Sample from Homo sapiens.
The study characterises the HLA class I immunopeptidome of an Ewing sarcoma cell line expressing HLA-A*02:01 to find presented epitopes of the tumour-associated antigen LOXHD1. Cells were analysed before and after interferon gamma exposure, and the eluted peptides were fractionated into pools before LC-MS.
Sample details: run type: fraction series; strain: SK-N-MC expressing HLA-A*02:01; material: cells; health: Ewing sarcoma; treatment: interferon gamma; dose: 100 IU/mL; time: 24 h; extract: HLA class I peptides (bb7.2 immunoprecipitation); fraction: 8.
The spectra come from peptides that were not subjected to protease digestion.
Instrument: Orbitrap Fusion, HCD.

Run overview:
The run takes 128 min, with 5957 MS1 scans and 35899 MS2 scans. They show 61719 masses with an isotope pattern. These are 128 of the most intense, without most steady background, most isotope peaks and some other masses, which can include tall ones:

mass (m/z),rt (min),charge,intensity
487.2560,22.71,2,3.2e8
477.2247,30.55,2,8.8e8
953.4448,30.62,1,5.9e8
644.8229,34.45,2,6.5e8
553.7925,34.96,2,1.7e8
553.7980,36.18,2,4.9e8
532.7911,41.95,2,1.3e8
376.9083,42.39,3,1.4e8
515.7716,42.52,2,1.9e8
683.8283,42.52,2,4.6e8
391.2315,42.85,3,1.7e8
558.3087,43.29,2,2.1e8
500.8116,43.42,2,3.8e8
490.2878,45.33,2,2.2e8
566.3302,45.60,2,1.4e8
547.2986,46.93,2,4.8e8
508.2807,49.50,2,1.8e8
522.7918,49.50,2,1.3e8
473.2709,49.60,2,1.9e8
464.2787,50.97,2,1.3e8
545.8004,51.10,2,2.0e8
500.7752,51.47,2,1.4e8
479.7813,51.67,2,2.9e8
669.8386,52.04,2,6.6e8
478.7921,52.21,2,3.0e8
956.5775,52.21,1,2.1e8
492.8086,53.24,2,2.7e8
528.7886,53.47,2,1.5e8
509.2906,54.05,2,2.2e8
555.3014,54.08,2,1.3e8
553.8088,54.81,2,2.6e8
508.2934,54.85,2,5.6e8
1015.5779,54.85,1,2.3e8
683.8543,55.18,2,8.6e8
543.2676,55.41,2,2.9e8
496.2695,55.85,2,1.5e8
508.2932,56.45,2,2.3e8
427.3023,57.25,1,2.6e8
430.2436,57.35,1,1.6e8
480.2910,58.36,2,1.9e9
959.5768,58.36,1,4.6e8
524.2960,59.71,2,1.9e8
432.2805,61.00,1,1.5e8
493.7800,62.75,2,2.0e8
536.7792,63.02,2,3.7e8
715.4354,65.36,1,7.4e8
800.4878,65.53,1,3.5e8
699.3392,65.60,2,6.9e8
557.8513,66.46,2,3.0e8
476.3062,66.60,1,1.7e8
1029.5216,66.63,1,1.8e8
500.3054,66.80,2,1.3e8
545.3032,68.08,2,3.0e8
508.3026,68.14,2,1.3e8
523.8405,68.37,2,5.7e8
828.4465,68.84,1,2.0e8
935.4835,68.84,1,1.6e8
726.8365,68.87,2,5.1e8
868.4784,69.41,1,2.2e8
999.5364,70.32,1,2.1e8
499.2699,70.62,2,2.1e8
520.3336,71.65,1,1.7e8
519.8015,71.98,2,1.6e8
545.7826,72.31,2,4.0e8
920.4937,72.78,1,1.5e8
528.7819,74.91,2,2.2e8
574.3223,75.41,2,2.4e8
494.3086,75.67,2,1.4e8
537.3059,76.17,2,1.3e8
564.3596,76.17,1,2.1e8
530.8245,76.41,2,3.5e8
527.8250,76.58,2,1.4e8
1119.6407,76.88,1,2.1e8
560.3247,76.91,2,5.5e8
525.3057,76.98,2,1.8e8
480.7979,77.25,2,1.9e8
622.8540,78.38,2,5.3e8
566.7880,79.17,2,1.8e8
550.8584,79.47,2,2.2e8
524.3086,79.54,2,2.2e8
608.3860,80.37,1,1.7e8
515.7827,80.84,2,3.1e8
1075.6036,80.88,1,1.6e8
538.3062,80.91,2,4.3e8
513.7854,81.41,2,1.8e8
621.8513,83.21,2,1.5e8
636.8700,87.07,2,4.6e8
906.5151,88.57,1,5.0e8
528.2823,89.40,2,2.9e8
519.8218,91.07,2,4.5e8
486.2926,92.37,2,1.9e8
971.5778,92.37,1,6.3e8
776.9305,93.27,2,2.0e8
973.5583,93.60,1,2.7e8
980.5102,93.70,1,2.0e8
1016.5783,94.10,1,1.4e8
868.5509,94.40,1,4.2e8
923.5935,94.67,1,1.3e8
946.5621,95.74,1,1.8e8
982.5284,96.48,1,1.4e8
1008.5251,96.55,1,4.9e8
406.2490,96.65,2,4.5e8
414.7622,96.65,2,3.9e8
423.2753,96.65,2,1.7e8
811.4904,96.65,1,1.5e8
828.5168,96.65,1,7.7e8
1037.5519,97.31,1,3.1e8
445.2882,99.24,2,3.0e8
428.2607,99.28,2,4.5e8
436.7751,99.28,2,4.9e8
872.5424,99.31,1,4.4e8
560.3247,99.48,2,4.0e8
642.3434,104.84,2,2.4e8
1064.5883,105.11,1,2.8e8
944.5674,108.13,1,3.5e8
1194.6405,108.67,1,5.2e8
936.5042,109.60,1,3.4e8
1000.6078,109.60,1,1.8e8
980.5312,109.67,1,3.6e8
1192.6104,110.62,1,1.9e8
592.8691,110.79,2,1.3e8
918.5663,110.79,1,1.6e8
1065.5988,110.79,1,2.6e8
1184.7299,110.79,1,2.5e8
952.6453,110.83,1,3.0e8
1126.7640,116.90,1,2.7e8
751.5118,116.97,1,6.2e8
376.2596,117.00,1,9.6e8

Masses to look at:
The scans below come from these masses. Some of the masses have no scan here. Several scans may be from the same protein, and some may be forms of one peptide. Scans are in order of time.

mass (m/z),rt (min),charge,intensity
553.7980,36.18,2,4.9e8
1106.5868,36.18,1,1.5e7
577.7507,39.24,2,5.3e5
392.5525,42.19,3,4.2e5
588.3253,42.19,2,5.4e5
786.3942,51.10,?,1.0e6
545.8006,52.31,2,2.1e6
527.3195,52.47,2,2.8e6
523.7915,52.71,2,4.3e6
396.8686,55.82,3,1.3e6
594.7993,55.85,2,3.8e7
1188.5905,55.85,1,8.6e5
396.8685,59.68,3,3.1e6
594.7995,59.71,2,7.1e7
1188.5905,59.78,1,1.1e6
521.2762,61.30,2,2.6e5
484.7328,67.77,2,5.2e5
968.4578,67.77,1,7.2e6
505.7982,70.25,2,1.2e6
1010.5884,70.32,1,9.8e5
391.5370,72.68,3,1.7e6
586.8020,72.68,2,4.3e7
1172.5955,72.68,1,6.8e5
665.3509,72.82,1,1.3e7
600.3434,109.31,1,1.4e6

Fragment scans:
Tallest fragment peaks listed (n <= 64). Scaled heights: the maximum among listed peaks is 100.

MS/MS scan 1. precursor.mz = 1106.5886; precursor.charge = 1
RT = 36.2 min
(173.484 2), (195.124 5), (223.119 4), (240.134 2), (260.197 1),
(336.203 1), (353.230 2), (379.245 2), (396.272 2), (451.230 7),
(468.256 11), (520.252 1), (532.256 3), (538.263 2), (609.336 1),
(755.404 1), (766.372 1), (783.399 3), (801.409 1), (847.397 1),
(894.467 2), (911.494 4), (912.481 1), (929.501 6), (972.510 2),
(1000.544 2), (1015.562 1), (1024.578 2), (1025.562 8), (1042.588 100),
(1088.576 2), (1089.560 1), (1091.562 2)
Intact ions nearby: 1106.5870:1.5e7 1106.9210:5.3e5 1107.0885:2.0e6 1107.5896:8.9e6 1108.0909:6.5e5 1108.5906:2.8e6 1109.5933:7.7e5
Call: RM[Oxidation]LDSVEKL 90%
From: Nck-associated protein 1-like (NCKAP1L, P55160)
Ions assigned: 260.197 is y2; 353.230 is b3-CH4SO; 468.256 is b4-CH4SO; 532.256 is b4; 783.399 is b7-CH4SO; 847.397 is b7; 911.494 is b8-CH4SO; 1042.588 is p-CH4SO; 1088.576 is p-H2O; 1089.560 is p-NH3

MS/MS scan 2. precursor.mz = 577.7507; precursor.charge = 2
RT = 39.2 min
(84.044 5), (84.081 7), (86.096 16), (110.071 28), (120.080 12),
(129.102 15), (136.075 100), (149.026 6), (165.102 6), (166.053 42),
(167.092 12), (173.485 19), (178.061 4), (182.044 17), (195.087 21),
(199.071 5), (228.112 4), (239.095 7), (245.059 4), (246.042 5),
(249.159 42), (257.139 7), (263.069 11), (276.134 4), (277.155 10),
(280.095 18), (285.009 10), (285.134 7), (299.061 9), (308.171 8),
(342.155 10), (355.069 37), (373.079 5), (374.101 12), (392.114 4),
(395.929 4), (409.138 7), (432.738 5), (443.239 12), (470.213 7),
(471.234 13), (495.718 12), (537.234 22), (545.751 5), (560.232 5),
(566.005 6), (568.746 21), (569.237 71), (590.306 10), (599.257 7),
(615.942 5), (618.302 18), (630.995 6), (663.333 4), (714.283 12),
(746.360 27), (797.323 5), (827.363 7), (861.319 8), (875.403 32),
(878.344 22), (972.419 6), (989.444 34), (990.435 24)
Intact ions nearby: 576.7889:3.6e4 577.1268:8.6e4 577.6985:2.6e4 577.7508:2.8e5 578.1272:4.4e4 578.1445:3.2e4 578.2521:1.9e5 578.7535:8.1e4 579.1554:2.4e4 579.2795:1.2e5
Call: YLGHFQENM[Oxidation] 99%
From: Spatacsin (SPG11, Q96JI7)
Ions assigned: 84.044 is imm. E-H2O; 86.096 is imm. L/I; 110.071 is imm. H; 120.080 is imm. F; 136.075 is imm. Y; 166.053 is y1; 167.092 is internal GH-CO; 195.087 is internal GH; 249.159 is a2; 257.139 is internal HF-CO; 263.069 is y2-NH3; 276.134 is internal FQ; 277.155 is b2; 280.095 is y2; 285.134 is internal HF; 308.171 is internal LGH; 342.155 is internal GHF; 392.114 is y3-NH3; 409.138 is y3; 443.239 is a4; 470.213 is internal GHFQ; 471.234 is b4; 545.751 is p-CH4SO 2+; 568.746 is p-H2O 2+; 569.237 is p-NH3 2+; 590.306 is a5; 618.302 is b5; 746.360 is b6; 861.319 is y7-NH3; 875.403 is b7; 878.344 is y7; 972.419 is b8-NH3; 989.444 is b8

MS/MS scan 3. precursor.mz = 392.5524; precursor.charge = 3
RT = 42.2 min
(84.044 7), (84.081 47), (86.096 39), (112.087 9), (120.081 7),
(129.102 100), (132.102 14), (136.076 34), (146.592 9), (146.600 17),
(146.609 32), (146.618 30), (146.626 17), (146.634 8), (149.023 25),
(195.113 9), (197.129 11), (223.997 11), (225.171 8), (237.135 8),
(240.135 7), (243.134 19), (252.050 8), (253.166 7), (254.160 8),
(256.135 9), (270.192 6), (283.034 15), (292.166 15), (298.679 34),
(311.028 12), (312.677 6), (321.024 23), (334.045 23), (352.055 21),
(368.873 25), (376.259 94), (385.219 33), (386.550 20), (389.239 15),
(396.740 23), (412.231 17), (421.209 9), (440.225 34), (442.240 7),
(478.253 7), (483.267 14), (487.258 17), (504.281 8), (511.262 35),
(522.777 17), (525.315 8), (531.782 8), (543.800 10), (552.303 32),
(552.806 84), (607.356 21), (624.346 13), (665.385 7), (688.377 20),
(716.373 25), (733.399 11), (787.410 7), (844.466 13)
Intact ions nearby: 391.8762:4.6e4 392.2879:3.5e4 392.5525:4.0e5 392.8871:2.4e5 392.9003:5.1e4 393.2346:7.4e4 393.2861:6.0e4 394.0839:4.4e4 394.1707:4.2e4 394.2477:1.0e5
Call: APRGELYKEL 99%
From: Aurora kinase B (AURKB, Q96GD4) (or a close relative)
Ions assigned: 84.044 is imm. E-H2O; 84.081 is imm. K-NH3; 86.096 is imm. L/I; 112.087 is imm. R-NH3; 132.102 is y1; 136.076 is imm. Y; 243.134 is y2-H2O; 256.135 is b5 2+; 312.677 is b6 2+; 368.873 is y9 3+; 386.550 is p-H2O 3+; 389.239 is y3; 421.209 is internal YKE; 440.225 is internal PRGE; 483.267 is a5; 504.281 is y8 2+; 511.262 is b5; 522.777 is b9 2+; 543.800 is y9-H2O 2+; 552.303 is y4; 552.806 is y9 2+; 624.346 is b6; 665.385 is y5; 716.373 is internal PRGELY; 787.410 is b7

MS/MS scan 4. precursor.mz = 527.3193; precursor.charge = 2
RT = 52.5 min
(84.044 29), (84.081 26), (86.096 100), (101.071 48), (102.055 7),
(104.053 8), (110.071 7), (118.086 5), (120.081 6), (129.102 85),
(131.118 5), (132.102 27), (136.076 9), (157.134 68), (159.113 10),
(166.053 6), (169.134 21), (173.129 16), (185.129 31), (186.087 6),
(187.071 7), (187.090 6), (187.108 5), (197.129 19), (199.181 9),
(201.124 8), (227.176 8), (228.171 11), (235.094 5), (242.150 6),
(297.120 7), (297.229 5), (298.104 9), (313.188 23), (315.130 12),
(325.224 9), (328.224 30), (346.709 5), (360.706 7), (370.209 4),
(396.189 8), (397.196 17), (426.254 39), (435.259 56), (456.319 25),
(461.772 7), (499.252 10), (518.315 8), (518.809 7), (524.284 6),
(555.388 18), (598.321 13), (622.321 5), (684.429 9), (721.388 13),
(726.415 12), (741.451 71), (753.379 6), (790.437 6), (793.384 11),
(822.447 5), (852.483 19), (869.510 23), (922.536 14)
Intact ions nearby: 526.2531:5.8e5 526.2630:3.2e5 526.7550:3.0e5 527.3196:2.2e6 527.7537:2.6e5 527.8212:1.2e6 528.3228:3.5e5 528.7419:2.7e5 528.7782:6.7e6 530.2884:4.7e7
Call: ALQGEVKPVL 99%
From: Serine/threonine-protein phosphatase 2A 65 kDa regulatory subunit A beta isoform (PPP2R1B, P30154)
Ions assigned: 84.044 is imm. E-H2O; 84.081 is imm. K-NH3; 86.096 is imm. L/I; 101.071 is imm. Q; 102.055 is imm. E; 132.102 is y1; 157.134 is a2; 169.134 is internal PV-CO; 185.129 is b2; 186.087 is internal QG; 187.071 is internal GE; 197.129 is internal PV; 228.171 is internal VK; 242.150 is internal LQ; 297.120 is internal QGE-H2O; 313.188 is b3; 315.130 is internal QGE; 325.224 is internal VKP; 328.224 is y3; 370.209 is b4; 426.254 is y8-H2O 2+; 435.259 is y8 2+; 456.319 is y4; 461.772 is b9 2+; 499.252 is b5; 518.315 is p-H2O 2+; 518.809 is p-NH3 2+; 555.388 is y5; 598.321 is b6; 684.429 is y6; 726.415 is b7; 741.451 is y7; 852.483 is y8-NH3; 869.510 is y8; 922.536 is b9

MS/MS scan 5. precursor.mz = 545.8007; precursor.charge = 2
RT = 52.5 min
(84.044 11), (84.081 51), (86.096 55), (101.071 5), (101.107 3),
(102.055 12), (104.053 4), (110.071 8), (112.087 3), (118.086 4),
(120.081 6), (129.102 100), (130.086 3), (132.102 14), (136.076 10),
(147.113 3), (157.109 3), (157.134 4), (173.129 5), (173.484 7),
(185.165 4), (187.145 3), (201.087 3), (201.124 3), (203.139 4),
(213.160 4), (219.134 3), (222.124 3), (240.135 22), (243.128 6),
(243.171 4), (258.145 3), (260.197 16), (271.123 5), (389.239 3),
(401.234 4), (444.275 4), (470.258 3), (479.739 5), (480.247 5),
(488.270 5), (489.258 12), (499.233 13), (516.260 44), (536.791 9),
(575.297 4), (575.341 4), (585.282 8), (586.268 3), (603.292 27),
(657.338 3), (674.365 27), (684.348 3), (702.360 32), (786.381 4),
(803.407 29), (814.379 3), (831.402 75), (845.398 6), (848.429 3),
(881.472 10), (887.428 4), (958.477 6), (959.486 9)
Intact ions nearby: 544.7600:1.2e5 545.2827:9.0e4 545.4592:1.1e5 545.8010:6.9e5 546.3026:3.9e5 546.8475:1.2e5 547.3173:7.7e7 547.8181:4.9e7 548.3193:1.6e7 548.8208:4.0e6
Compared with scan 1, the neutral mass is about 15.99 Da lighter. Recurring here: scan 1's y2. Shifted by that mass: scan 1's b4 to 516.260, b7 to 831.402.
Call: RMLDSVEKL 99%
From: Nck-associated protein 1-like (NCKAP1L, P55160)
Ions assigned: 84.044 is imm. E-H2O; 84.081 is imm. K-NH3; 86.096 is imm. L/I; 101.107 is imm. K; 102.055 is imm. E; 104.053 is imm. M; 112.087 is imm. R-NH3; 132.102 is y1; 240.135 is internal EK-H2O; 243.171 is y2-NH3; 258.145 is internal EK; 260.197 is y2; 271.123 is b2-NH3; 389.239 is y3; 401.234 is b3; 480.247 is b8 2+; 499.233 is b4-NH3; 516.260 is b4; 536.791 is p-H2O 2+; 575.297 is a5; 575.341 is y5; 585.282 is b5-H2O; 586.268 is b5-NH3; 603.292 is b5; 674.365 is a6; 684.348 is b6-H2O; 702.360 is b6; 803.407 is a7; 814.379 is b7-NH3; 831.402 is b7

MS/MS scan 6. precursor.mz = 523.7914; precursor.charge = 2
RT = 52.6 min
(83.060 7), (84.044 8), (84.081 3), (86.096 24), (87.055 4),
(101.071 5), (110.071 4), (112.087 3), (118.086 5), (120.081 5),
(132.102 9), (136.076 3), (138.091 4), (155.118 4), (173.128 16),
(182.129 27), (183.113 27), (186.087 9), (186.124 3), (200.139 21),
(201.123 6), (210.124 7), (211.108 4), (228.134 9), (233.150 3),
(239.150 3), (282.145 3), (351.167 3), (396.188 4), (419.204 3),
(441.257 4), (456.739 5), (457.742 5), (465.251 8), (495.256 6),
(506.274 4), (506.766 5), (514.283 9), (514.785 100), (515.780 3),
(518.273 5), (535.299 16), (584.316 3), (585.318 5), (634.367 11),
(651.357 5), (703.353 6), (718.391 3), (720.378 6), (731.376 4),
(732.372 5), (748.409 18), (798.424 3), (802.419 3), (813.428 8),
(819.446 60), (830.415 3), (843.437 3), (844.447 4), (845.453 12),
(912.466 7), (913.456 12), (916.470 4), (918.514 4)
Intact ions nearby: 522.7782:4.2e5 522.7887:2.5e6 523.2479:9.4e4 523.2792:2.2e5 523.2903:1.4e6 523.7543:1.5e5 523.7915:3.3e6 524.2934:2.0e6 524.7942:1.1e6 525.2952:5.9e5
Call: QVANVRFNV 99%
From: Serine/threonine-protein phosphatase 2A 65 kDa regulatory subunit A beta isoform (PPP2R1B, P30154)
Ions assigned: 84.044 is imm. Q-NH3; 87.055 is imm. N; 101.071 is a1; 112.087 is imm. R-NH3; 118.086 is y1; 120.081 is imm. F; 186.087 is internal AN; 200.139 is a2; 210.124 is b2-H2O; 211.108 is b2-NH3; 228.134 is b2; 282.145 is b3-NH3; 396.188 is b4-NH3; 441.257 is internal ANVR; 456.739 is b8-NH3 2+; 465.251 is b8 2+; 495.256 is b5-NH3; 514.785 is p-H2O 2+; 518.273 is y4-NH3; 535.299 is y4; 634.367 is y5; 651.357 is b6-NH3; 731.376 is y6-NH3; 748.409 is y6; 798.424 is b7-NH3; 802.419 is y7-NH3; 819.446 is y7; 912.466 is b8-NH3; 918.514 is y8

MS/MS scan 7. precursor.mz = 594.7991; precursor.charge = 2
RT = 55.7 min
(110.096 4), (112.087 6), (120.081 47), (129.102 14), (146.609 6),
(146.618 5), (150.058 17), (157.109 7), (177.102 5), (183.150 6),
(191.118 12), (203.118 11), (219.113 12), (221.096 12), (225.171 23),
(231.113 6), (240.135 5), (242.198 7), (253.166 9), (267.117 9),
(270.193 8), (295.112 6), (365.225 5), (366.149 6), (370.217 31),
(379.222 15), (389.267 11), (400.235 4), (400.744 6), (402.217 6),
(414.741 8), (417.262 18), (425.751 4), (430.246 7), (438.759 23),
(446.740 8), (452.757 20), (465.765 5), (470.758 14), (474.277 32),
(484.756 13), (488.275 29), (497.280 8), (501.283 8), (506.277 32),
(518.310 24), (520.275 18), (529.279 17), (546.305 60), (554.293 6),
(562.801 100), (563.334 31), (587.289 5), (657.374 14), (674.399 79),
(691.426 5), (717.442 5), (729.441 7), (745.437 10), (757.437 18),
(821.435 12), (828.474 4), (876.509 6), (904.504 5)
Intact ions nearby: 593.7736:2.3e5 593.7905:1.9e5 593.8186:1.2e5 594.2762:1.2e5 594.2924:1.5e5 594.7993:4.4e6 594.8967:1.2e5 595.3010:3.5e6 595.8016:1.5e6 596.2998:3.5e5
Call: RIFEKM[Oxidation]FAM 99%
From: Nck-associated protein 1-like (NCKAP1L, P55160)
Ions assigned: 112.087 is imm. R-NH3; 120.081 is imm. F; 150.058 is y1; 221.096 is y2; 242.198 is a2; 253.166 is b2-NH3; 270.193 is b2; 366.149 is internal M[Oxidation]FA; 389.267 is a3; 400.235 is b3-NH3; 402.217 is b6-H2O 2+; 417.262 is b3; 484.756 is b7 2+; 518.310 is a4; 520.275 is b8 2+; 529.279 is b4-NH3; 546.305 is b4; 562.801 is p-CH4SO 2+; 657.374 is b5-NH3; 674.399 is b5; 757.437 is b6-CH4SO; 821.435 is b6; 904.504 is b7-CH4SO

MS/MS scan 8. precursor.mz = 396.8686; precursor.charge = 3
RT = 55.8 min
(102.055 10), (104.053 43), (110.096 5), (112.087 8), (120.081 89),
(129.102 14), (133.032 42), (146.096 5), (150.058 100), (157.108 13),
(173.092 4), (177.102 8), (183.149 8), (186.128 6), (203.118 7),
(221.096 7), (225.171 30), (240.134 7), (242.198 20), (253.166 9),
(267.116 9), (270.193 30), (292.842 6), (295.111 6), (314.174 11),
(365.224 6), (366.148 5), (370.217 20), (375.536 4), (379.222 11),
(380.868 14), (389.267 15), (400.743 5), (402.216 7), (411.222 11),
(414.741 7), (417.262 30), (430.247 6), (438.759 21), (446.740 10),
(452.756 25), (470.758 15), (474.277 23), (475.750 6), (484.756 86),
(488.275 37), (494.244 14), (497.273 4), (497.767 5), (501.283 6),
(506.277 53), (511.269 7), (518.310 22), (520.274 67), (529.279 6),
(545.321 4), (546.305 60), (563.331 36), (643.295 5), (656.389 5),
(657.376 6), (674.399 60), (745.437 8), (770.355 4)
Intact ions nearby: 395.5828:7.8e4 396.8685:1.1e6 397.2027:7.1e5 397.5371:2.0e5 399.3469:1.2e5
Same neutral mass as scan 7, at another charge and at about the same time. Recurring here: that scan's b2, b3, b4, b5, b7 2+, b8 2+, y1 and y2.
Call: RIFEKM[Oxidation]FAM 99%
From: Nck-associated protein 1-like (NCKAP1L, P55160)
Ions assigned: 102.055 is imm. E; 104.053 is imm. M; 112.087 is imm. R-NH3; 120.081 is imm. F; 150.058 is y1; 221.096 is y2; 242.198 is a2; 253.166 is b2-NH3; 267.116 is internal M[Oxidation]F-CO; 270.193 is b2; 295.111 is internal M[Oxidation]F; 366.148 is internal M[Oxidation]FA; 375.536 is p-CH4SO 3+; 389.267 is a3; 402.216 is b6-H2O 2+; 411.222 is b6 2+; 417.262 is b3; 475.750 is b7-H2O 2+; 484.756 is b7 2+; 494.244 is internal KM[Oxidation]FA; 511.269 is b8-H2O 2+; 518.310 is a4; 520.274 is b8 2+; 529.279 is b4-NH3; 546.305 is b4; 643.295 is y5; 656.389 is b5-H2O; 657.376 is b5-NH3; 674.399 is b5

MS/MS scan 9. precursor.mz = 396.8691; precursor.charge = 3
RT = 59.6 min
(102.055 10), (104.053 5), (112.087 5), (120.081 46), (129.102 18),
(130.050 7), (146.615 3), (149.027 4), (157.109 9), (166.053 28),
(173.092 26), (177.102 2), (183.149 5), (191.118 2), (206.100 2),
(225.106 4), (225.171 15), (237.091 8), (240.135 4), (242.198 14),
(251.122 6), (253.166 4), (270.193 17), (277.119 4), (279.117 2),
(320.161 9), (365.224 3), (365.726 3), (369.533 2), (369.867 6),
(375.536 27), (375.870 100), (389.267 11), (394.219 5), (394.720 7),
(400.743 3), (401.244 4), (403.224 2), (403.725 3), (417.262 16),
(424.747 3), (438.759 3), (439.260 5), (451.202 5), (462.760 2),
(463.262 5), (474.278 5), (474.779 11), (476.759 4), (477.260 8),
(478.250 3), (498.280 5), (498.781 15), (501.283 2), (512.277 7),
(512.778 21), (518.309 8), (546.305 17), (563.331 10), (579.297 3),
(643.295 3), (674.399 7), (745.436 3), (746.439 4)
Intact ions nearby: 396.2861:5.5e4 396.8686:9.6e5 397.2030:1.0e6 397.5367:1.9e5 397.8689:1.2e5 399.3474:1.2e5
The same precursor as scan 8, but 4 min later. A modification may sit on another residue here, which would move the fragments between the two sites. Recurring here: that scan's b2, b3, b4, b5 and y5.
Call: RIFEKMFAM[Oxidation] 99%
From: Nck-associated protein 1-like (NCKAP1L, P55160)
Ions assigned: 102.055 is imm. E; 104.053 is imm. M; 112.087 is imm. R-NH3; 120.081 is imm. F; 166.053 is y1; 173.092 is y2-CH4SO; 237.091 is y2; 242.198 is a2; 253.166 is b2-NH3; 270.193 is b2; 320.161 is y3-CH4SO; 375.536 is p-CH4SO 3+; 389.267 is a3; 394.219 is b6-H2O 2+; 403.224 is b6 2+; 417.262 is b3; 451.202 is y7-H2O 2+; 476.759 is b7 2+; 478.250 is internal KMFA; 512.277 is b8 2+; 518.309 is a4; 546.305 is b4; 579.297 is y5-CH4SO; 643.295 is y5; 674.399 is b5

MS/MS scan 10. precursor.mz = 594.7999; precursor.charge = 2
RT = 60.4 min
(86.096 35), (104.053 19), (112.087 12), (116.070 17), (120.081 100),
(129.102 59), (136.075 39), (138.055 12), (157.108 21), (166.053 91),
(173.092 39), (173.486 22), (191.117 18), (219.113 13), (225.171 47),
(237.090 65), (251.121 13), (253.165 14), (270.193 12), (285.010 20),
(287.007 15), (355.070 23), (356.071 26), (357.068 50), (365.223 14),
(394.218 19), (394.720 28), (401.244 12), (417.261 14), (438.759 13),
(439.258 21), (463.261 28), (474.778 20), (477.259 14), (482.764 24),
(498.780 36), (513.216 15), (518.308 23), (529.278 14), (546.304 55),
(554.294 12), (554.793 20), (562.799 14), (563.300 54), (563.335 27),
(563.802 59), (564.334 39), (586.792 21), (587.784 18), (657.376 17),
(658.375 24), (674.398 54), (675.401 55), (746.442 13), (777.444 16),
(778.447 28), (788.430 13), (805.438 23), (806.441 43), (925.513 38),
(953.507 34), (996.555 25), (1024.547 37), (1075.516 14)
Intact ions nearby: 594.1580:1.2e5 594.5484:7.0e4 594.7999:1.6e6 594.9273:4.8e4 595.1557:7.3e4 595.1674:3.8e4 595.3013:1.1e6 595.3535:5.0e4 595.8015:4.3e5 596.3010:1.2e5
The same neutral mass as scan 9, at another charge. Recurring here: that scan's b2, b3, b4, b5, y1 and y2.
Call: RIFEKMFAM[Oxidation] 99%
From: Nck-associated protein 1-like (NCKAP1L, P55160)
Ions assigned: 86.096 is imm. L/I; 104.053 is imm. M; 112.087 is imm. R-NH3; 120.081 is imm. F; 166.053 is y1; 173.092 is y2-CH4SO; 237.090 is y2; 253.165 is b2-NH3; 270.193 is b2; 394.218 is b6-H2O 2+; 417.261 is b3; 518.308 is a4; 529.278 is b4-NH3; 546.304 is b4; 562.799 is p-CH4SO 2+; 657.376 is b5-NH3; 674.398 is b5; 777.444 is a6; 805.438 is b6

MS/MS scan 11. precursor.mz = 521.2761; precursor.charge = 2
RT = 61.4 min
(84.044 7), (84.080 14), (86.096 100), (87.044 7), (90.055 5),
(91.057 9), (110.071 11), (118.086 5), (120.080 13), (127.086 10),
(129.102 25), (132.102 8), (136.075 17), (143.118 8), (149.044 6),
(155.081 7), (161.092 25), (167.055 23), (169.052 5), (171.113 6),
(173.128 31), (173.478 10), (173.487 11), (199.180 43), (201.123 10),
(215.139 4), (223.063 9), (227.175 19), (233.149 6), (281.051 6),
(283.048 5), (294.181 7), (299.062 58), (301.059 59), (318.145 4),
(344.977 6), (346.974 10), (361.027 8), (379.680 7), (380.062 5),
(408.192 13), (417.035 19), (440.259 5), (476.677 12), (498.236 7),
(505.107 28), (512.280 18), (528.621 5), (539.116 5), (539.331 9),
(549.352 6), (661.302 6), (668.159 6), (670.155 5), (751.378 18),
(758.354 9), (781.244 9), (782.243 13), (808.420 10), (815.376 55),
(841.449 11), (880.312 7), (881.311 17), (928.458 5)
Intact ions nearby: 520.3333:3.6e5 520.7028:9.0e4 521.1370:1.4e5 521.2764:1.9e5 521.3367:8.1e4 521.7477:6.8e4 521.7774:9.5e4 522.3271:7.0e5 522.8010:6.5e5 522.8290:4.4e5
Call: LLGPYGM[Oxidation]KF 98%
From: Nck-associated protein 1-like (NCKAP1L, P55160) (or a close relative)
Ions assigned: 84.080 is imm. K-NH3; 86.096 is imm. L/I; 120.080 is imm. F; 136.075 is imm. Y; 199.180 is a2; 227.175 is b2; 294.181 is y2; 318.145 is internal GPY; 379.680 is y6 2+; 408.192 is y7 2+; 498.236 is y4; 661.302 is y5; 751.378 is y7-CH4SO; 758.354 is y6; 815.376 is y7; 928.458 is y8

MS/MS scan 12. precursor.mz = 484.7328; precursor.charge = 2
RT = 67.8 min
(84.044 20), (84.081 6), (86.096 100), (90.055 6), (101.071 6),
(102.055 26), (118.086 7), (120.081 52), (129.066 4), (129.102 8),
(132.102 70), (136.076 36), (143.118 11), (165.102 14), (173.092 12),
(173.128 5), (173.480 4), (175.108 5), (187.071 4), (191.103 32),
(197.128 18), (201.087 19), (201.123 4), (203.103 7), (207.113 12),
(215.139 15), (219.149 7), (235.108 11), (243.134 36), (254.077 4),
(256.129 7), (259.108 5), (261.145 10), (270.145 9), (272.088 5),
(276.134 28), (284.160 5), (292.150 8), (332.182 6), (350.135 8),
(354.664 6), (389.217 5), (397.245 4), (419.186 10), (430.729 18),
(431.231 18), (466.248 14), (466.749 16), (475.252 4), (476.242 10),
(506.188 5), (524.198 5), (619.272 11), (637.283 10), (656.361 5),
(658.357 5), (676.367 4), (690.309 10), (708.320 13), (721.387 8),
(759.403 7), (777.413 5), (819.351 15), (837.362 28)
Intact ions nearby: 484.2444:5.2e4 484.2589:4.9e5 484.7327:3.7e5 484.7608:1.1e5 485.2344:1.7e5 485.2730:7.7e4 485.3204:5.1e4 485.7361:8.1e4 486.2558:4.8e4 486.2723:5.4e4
Call: YADSSIAEL 95%
From: Nck-associated protein 1-like (NCKAP1L, P55160)
Ions assigned: 84.044 is imm. E-H2O; 86.096 is imm. L/I; 102.055 is imm. E; 132.102 is y1; 136.076 is imm. Y; 173.092 is internal AE-CO; 173.128 is internal SI-CO; 187.071 is internal AD; 201.087 is internal AE; 201.123 is internal SI; 207.113 is a2; 235.108 is b2; 243.134 is y2-H2O; 261.145 is y2; 332.182 is y3; 350.135 is b3; 506.188 is b5-H2O; 524.198 is b5; 619.272 is b6-H2O; 637.283 is b6; 690.309 is b7-H2O; 708.320 is b7; 819.351 is b8-H2O; 837.362 is b8

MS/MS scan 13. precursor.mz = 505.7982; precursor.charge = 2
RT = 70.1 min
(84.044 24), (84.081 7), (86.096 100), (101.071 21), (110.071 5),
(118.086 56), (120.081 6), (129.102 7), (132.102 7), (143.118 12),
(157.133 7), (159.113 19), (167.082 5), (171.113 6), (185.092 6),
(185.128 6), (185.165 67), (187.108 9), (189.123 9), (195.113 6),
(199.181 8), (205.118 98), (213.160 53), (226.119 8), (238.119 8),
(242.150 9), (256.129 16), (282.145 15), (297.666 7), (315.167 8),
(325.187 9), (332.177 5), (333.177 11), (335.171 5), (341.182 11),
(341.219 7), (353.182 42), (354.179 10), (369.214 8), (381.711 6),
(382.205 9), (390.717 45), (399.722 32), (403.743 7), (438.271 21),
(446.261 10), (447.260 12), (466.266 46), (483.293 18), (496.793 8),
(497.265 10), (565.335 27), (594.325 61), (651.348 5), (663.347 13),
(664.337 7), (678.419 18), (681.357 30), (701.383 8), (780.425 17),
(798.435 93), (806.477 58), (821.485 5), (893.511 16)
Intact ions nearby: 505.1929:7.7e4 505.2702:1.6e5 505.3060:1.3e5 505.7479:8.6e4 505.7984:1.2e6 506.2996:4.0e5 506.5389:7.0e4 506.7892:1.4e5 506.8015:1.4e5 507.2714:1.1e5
Call: VLPPSALQSV 99%
From: Aurora kinase B (AURKB, Q96GD4)
Ions assigned: 84.044 is imm. Q-NH3; 86.096 is imm. L/I; 101.071 is imm. Q; 118.086 is y1; 157.133 is internal AL-CO; 167.082 is internal PS-H2O; 185.092 is internal PS; 185.128 is internal AL; 185.165 is a2; 187.108 is y2-H2O; 195.113 is internal PP; 205.118 is y2; 213.160 is b2; 238.119 is internal PSA-H2O; 242.150 is internal LQ; 256.129 is internal PSA; 282.145 is internal PPS; 315.167 is y3-H2O; 333.177 is y3; 353.182 is internal PPSA; 369.214 is internal PSAL; 446.261 is y4; 466.266 is internal PPSAL; 496.793 is p-H2O 2+; 565.335 is b6; 594.325 is internal PPSALQ; 678.419 is b7; 701.383 is y7; 780.425 is y8-H2O; 798.435 is y8; 806.477 is b8; 893.511 is b9

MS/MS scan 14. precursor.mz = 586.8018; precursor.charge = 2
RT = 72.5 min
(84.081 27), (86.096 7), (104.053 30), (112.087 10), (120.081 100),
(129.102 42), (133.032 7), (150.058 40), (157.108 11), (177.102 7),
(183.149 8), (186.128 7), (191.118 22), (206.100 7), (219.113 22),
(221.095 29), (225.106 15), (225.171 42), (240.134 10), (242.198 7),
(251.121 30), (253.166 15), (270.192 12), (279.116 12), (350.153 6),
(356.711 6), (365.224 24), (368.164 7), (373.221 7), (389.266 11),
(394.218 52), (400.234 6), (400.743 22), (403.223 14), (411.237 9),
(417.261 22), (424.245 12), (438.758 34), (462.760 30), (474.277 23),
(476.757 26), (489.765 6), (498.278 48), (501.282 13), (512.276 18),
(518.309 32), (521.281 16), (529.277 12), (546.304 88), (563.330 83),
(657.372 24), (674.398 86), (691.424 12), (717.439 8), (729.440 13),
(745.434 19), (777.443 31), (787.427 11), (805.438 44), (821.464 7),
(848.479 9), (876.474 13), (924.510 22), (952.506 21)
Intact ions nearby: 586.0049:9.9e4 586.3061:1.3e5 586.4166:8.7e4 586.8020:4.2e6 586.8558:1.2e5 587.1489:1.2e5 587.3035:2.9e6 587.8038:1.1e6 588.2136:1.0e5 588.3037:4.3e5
Against scan 7, the neutral mass is about 15.99 Da lighter. Shared peaks include scan 7's b2, b3, b4, b5, y1 and y2. Shifted by that mass, divided by the ion's charge: scan 7's b6 to 805.438, b7 2+ to 476.757, b8 2+ to 512.276.
Call: RIFEKMFAM 99%
From: Nck-associated protein 1-like (NCKAP1L, P55160)
Ions assigned: 84.081 is imm. K-NH3; 86.096 is imm. L/I; 104.053 is imm. M; 112.087 is imm. R-NH3; 120.081 is imm. F; 150.058 is y1; 191.118 is internal FA-CO; 219.113 is internal FA; 221.095 is y2; 242.198 is a2; 251.121 is internal MF-CO; 253.166 is b2-NH3; 270.192 is b2; 279.116 is internal MF; 350.153 is y3-H2O; 368.164 is y3; 389.266 is a3; 394.218 is b6-H2O 2+; 400.234 is b3-NH3; 403.223 is b6 2+; 417.261 is b3; 476.757 is b7 2+; 512.276 is b8 2+; 518.309 is a4; 529.277 is b4-NH3; 546.304 is b4; 657.372 is b5-NH3; 674.398 is b5; 777.443 is a6; 787.427 is b6-H2O; 805.438 is b6; 924.510 is a7; 952.506 is b7

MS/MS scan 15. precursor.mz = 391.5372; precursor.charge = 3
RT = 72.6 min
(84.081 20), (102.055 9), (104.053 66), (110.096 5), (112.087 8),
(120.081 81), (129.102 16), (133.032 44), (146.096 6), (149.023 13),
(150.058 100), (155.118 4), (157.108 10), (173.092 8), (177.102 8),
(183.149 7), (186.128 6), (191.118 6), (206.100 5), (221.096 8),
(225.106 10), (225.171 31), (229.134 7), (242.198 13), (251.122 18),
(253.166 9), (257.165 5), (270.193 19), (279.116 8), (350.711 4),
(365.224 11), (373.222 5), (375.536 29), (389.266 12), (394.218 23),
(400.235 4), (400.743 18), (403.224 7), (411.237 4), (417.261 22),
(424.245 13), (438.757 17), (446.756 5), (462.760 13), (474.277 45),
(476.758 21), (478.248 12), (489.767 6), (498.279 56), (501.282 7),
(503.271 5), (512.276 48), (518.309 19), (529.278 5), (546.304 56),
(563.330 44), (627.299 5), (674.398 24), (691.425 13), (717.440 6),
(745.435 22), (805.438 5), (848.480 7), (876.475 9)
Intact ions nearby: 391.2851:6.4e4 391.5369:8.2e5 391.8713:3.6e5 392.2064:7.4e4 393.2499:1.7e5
The same neutral mass as scan 14, at another charge and at about the same time. The peaks in common include that scan's b4, b5, b6, b6 2+, b7 2+, b8 2+, y1 and y2.
Call: RIFEKMFAM 99%
From: Nck-associated protein 1-like (NCKAP1L, P55160)
Ions assigned: 84.081 is imm. K-NH3; 102.055 is imm. E; 104.053 is imm. M; 112.087 is imm. R-NH3; 120.081 is imm. F; 150.058 is y1; 221.096 is y2; 242.198 is a2; 251.122 is internal MF-CO; 253.166 is b2-NH3; 270.193 is b2; 279.116 is internal MF; 389.266 is a3; 394.218 is b6-H2O 2+; 400.235 is b3-NH3; 403.224 is b6 2+; 417.261 is b3; 476.758 is b7 2+; 478.248 is internal KMFA; 503.271 is b8-H2O 2+; 512.276 is b8 2+; 518.309 is a4; 529.278 is b4-NH3; 546.304 is b4; 627.299 is y5; 674.398 is b5; 805.438 is b6

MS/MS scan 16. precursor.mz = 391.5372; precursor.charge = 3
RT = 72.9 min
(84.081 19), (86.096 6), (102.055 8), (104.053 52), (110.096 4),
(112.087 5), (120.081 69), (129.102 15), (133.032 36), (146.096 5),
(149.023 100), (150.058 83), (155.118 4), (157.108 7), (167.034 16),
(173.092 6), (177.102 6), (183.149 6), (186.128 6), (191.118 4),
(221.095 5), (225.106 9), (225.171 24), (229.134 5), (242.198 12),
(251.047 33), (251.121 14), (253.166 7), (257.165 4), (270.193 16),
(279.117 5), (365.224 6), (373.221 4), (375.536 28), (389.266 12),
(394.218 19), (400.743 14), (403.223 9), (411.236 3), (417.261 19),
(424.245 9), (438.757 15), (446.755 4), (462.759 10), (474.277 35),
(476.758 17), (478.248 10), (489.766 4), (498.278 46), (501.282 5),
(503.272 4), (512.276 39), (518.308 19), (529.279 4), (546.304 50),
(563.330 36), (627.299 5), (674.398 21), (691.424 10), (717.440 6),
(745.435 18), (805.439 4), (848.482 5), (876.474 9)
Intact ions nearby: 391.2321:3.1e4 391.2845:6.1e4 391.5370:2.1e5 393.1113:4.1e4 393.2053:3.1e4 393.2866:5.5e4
The same precursor as scan 15 and at about the same time. Shared peaks include that scan's b5, b6, b6 2+, b7 2+, b8 2+, y1, y2 and y5.
Call: RIFEKMFAM 99%
From: Nck-associated protein 1-like (NCKAP1L, P55160)
Ions assigned: 84.081 is imm. K-NH3; 86.096 is imm. L/I; 102.055 is imm. E; 104.053 is imm. M; 112.087 is imm. R-NH3; 120.081 is imm. F; 150.058 is y1; 221.095 is y2; 242.198 is a2; 251.121 is internal MF-CO; 253.166 is b2-NH3; 270.193 is b2; 279.117 is internal MF; 389.266 is a3; 394.218 is b6-H2O 2+; 403.223 is b6 2+; 417.261 is b3; 476.758 is b7 2+; 478.248 is internal KMFA; 503.272 is b8-H2O 2+; 512.276 is b8 2+; 518.308 is a4; 529.279 is b4-NH3; 546.304 is b4; 627.299 is y5; 674.398 is b5; 805.439 is b6

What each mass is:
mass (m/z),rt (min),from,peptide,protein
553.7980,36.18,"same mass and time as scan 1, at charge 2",RM[Oxidation]LDSVEKL,NCKAP1L
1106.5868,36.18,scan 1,RM[Oxidation]LDSVEKL,NCKAP1L
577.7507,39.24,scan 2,YLGHFQENM[Oxidation],SPG11
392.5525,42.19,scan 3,APRGELYKEL,AURKB (or a close relative)
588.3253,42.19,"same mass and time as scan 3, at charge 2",APRGELYKEL,AURKB (or a close relative)
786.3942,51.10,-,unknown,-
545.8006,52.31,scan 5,RMLDSVEKL,NCKAP1L
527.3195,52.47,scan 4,ALQGEVKPVL,PPP2R1B
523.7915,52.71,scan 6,QVANVRFNV,PPP2R1B
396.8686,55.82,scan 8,RIFEKM[Oxidation]FAM,NCKAP1L
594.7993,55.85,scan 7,RIFEKM[Oxidation]FAM,NCKAP1L
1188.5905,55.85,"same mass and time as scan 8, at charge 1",RIFEKM[Oxidation]FAM,NCKAP1L
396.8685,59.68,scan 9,RIFEKMFAM[Oxidation],NCKAP1L
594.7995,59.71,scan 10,RIFEKMFAM[Oxidation],NCKAP1L
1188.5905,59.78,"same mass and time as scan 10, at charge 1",RIFEKMFAM[Oxidation],NCKAP1L
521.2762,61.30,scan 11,LLGPYGM[Oxidation]KF,NCKAP1L (or a close relative)
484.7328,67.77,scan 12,YADSSIAEL,NCKAP1L
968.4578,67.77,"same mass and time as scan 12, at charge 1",YADSSIAEL,NCKAP1L
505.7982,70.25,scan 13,VLPPSALQSV,AURKB
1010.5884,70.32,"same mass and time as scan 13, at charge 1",VLPPSALQSV,AURKB
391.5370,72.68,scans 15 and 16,RIFEKMFAM,NCKAP1L
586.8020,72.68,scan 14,RIFEKMFAM,NCKAP1L
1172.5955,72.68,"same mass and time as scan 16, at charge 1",RIFEKMFAM,NCKAP1L
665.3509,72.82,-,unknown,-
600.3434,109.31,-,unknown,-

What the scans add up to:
- Scans 1, 5, 7, 8, 9, 10, 11, 12, 14, 15 and 16: 4 peptides of Nck-associated protein 1-like (NCKAP1L, P55160). These scans cover residues 399-407, 523-531, 546-554 and 843-851 of its 1127 residues. 1 of the peptides could also come from a close relative.
- Scans 3 and 13: 2 peptides of Aurora kinase B (AURKB, Q96GD4). These scans cover residues 157-166 and 334-343 of its 344 residues. 1 of the peptides could also come from a close relative.
- Scans 4 and 6: 2 peptides of Serine/threonine-protein phosphatase 2A 65 kDa regulatory subunit A beta isoform (PPP2R1B, P30154). These scans cover residues 544-552 and 567-576 of its 601 residues.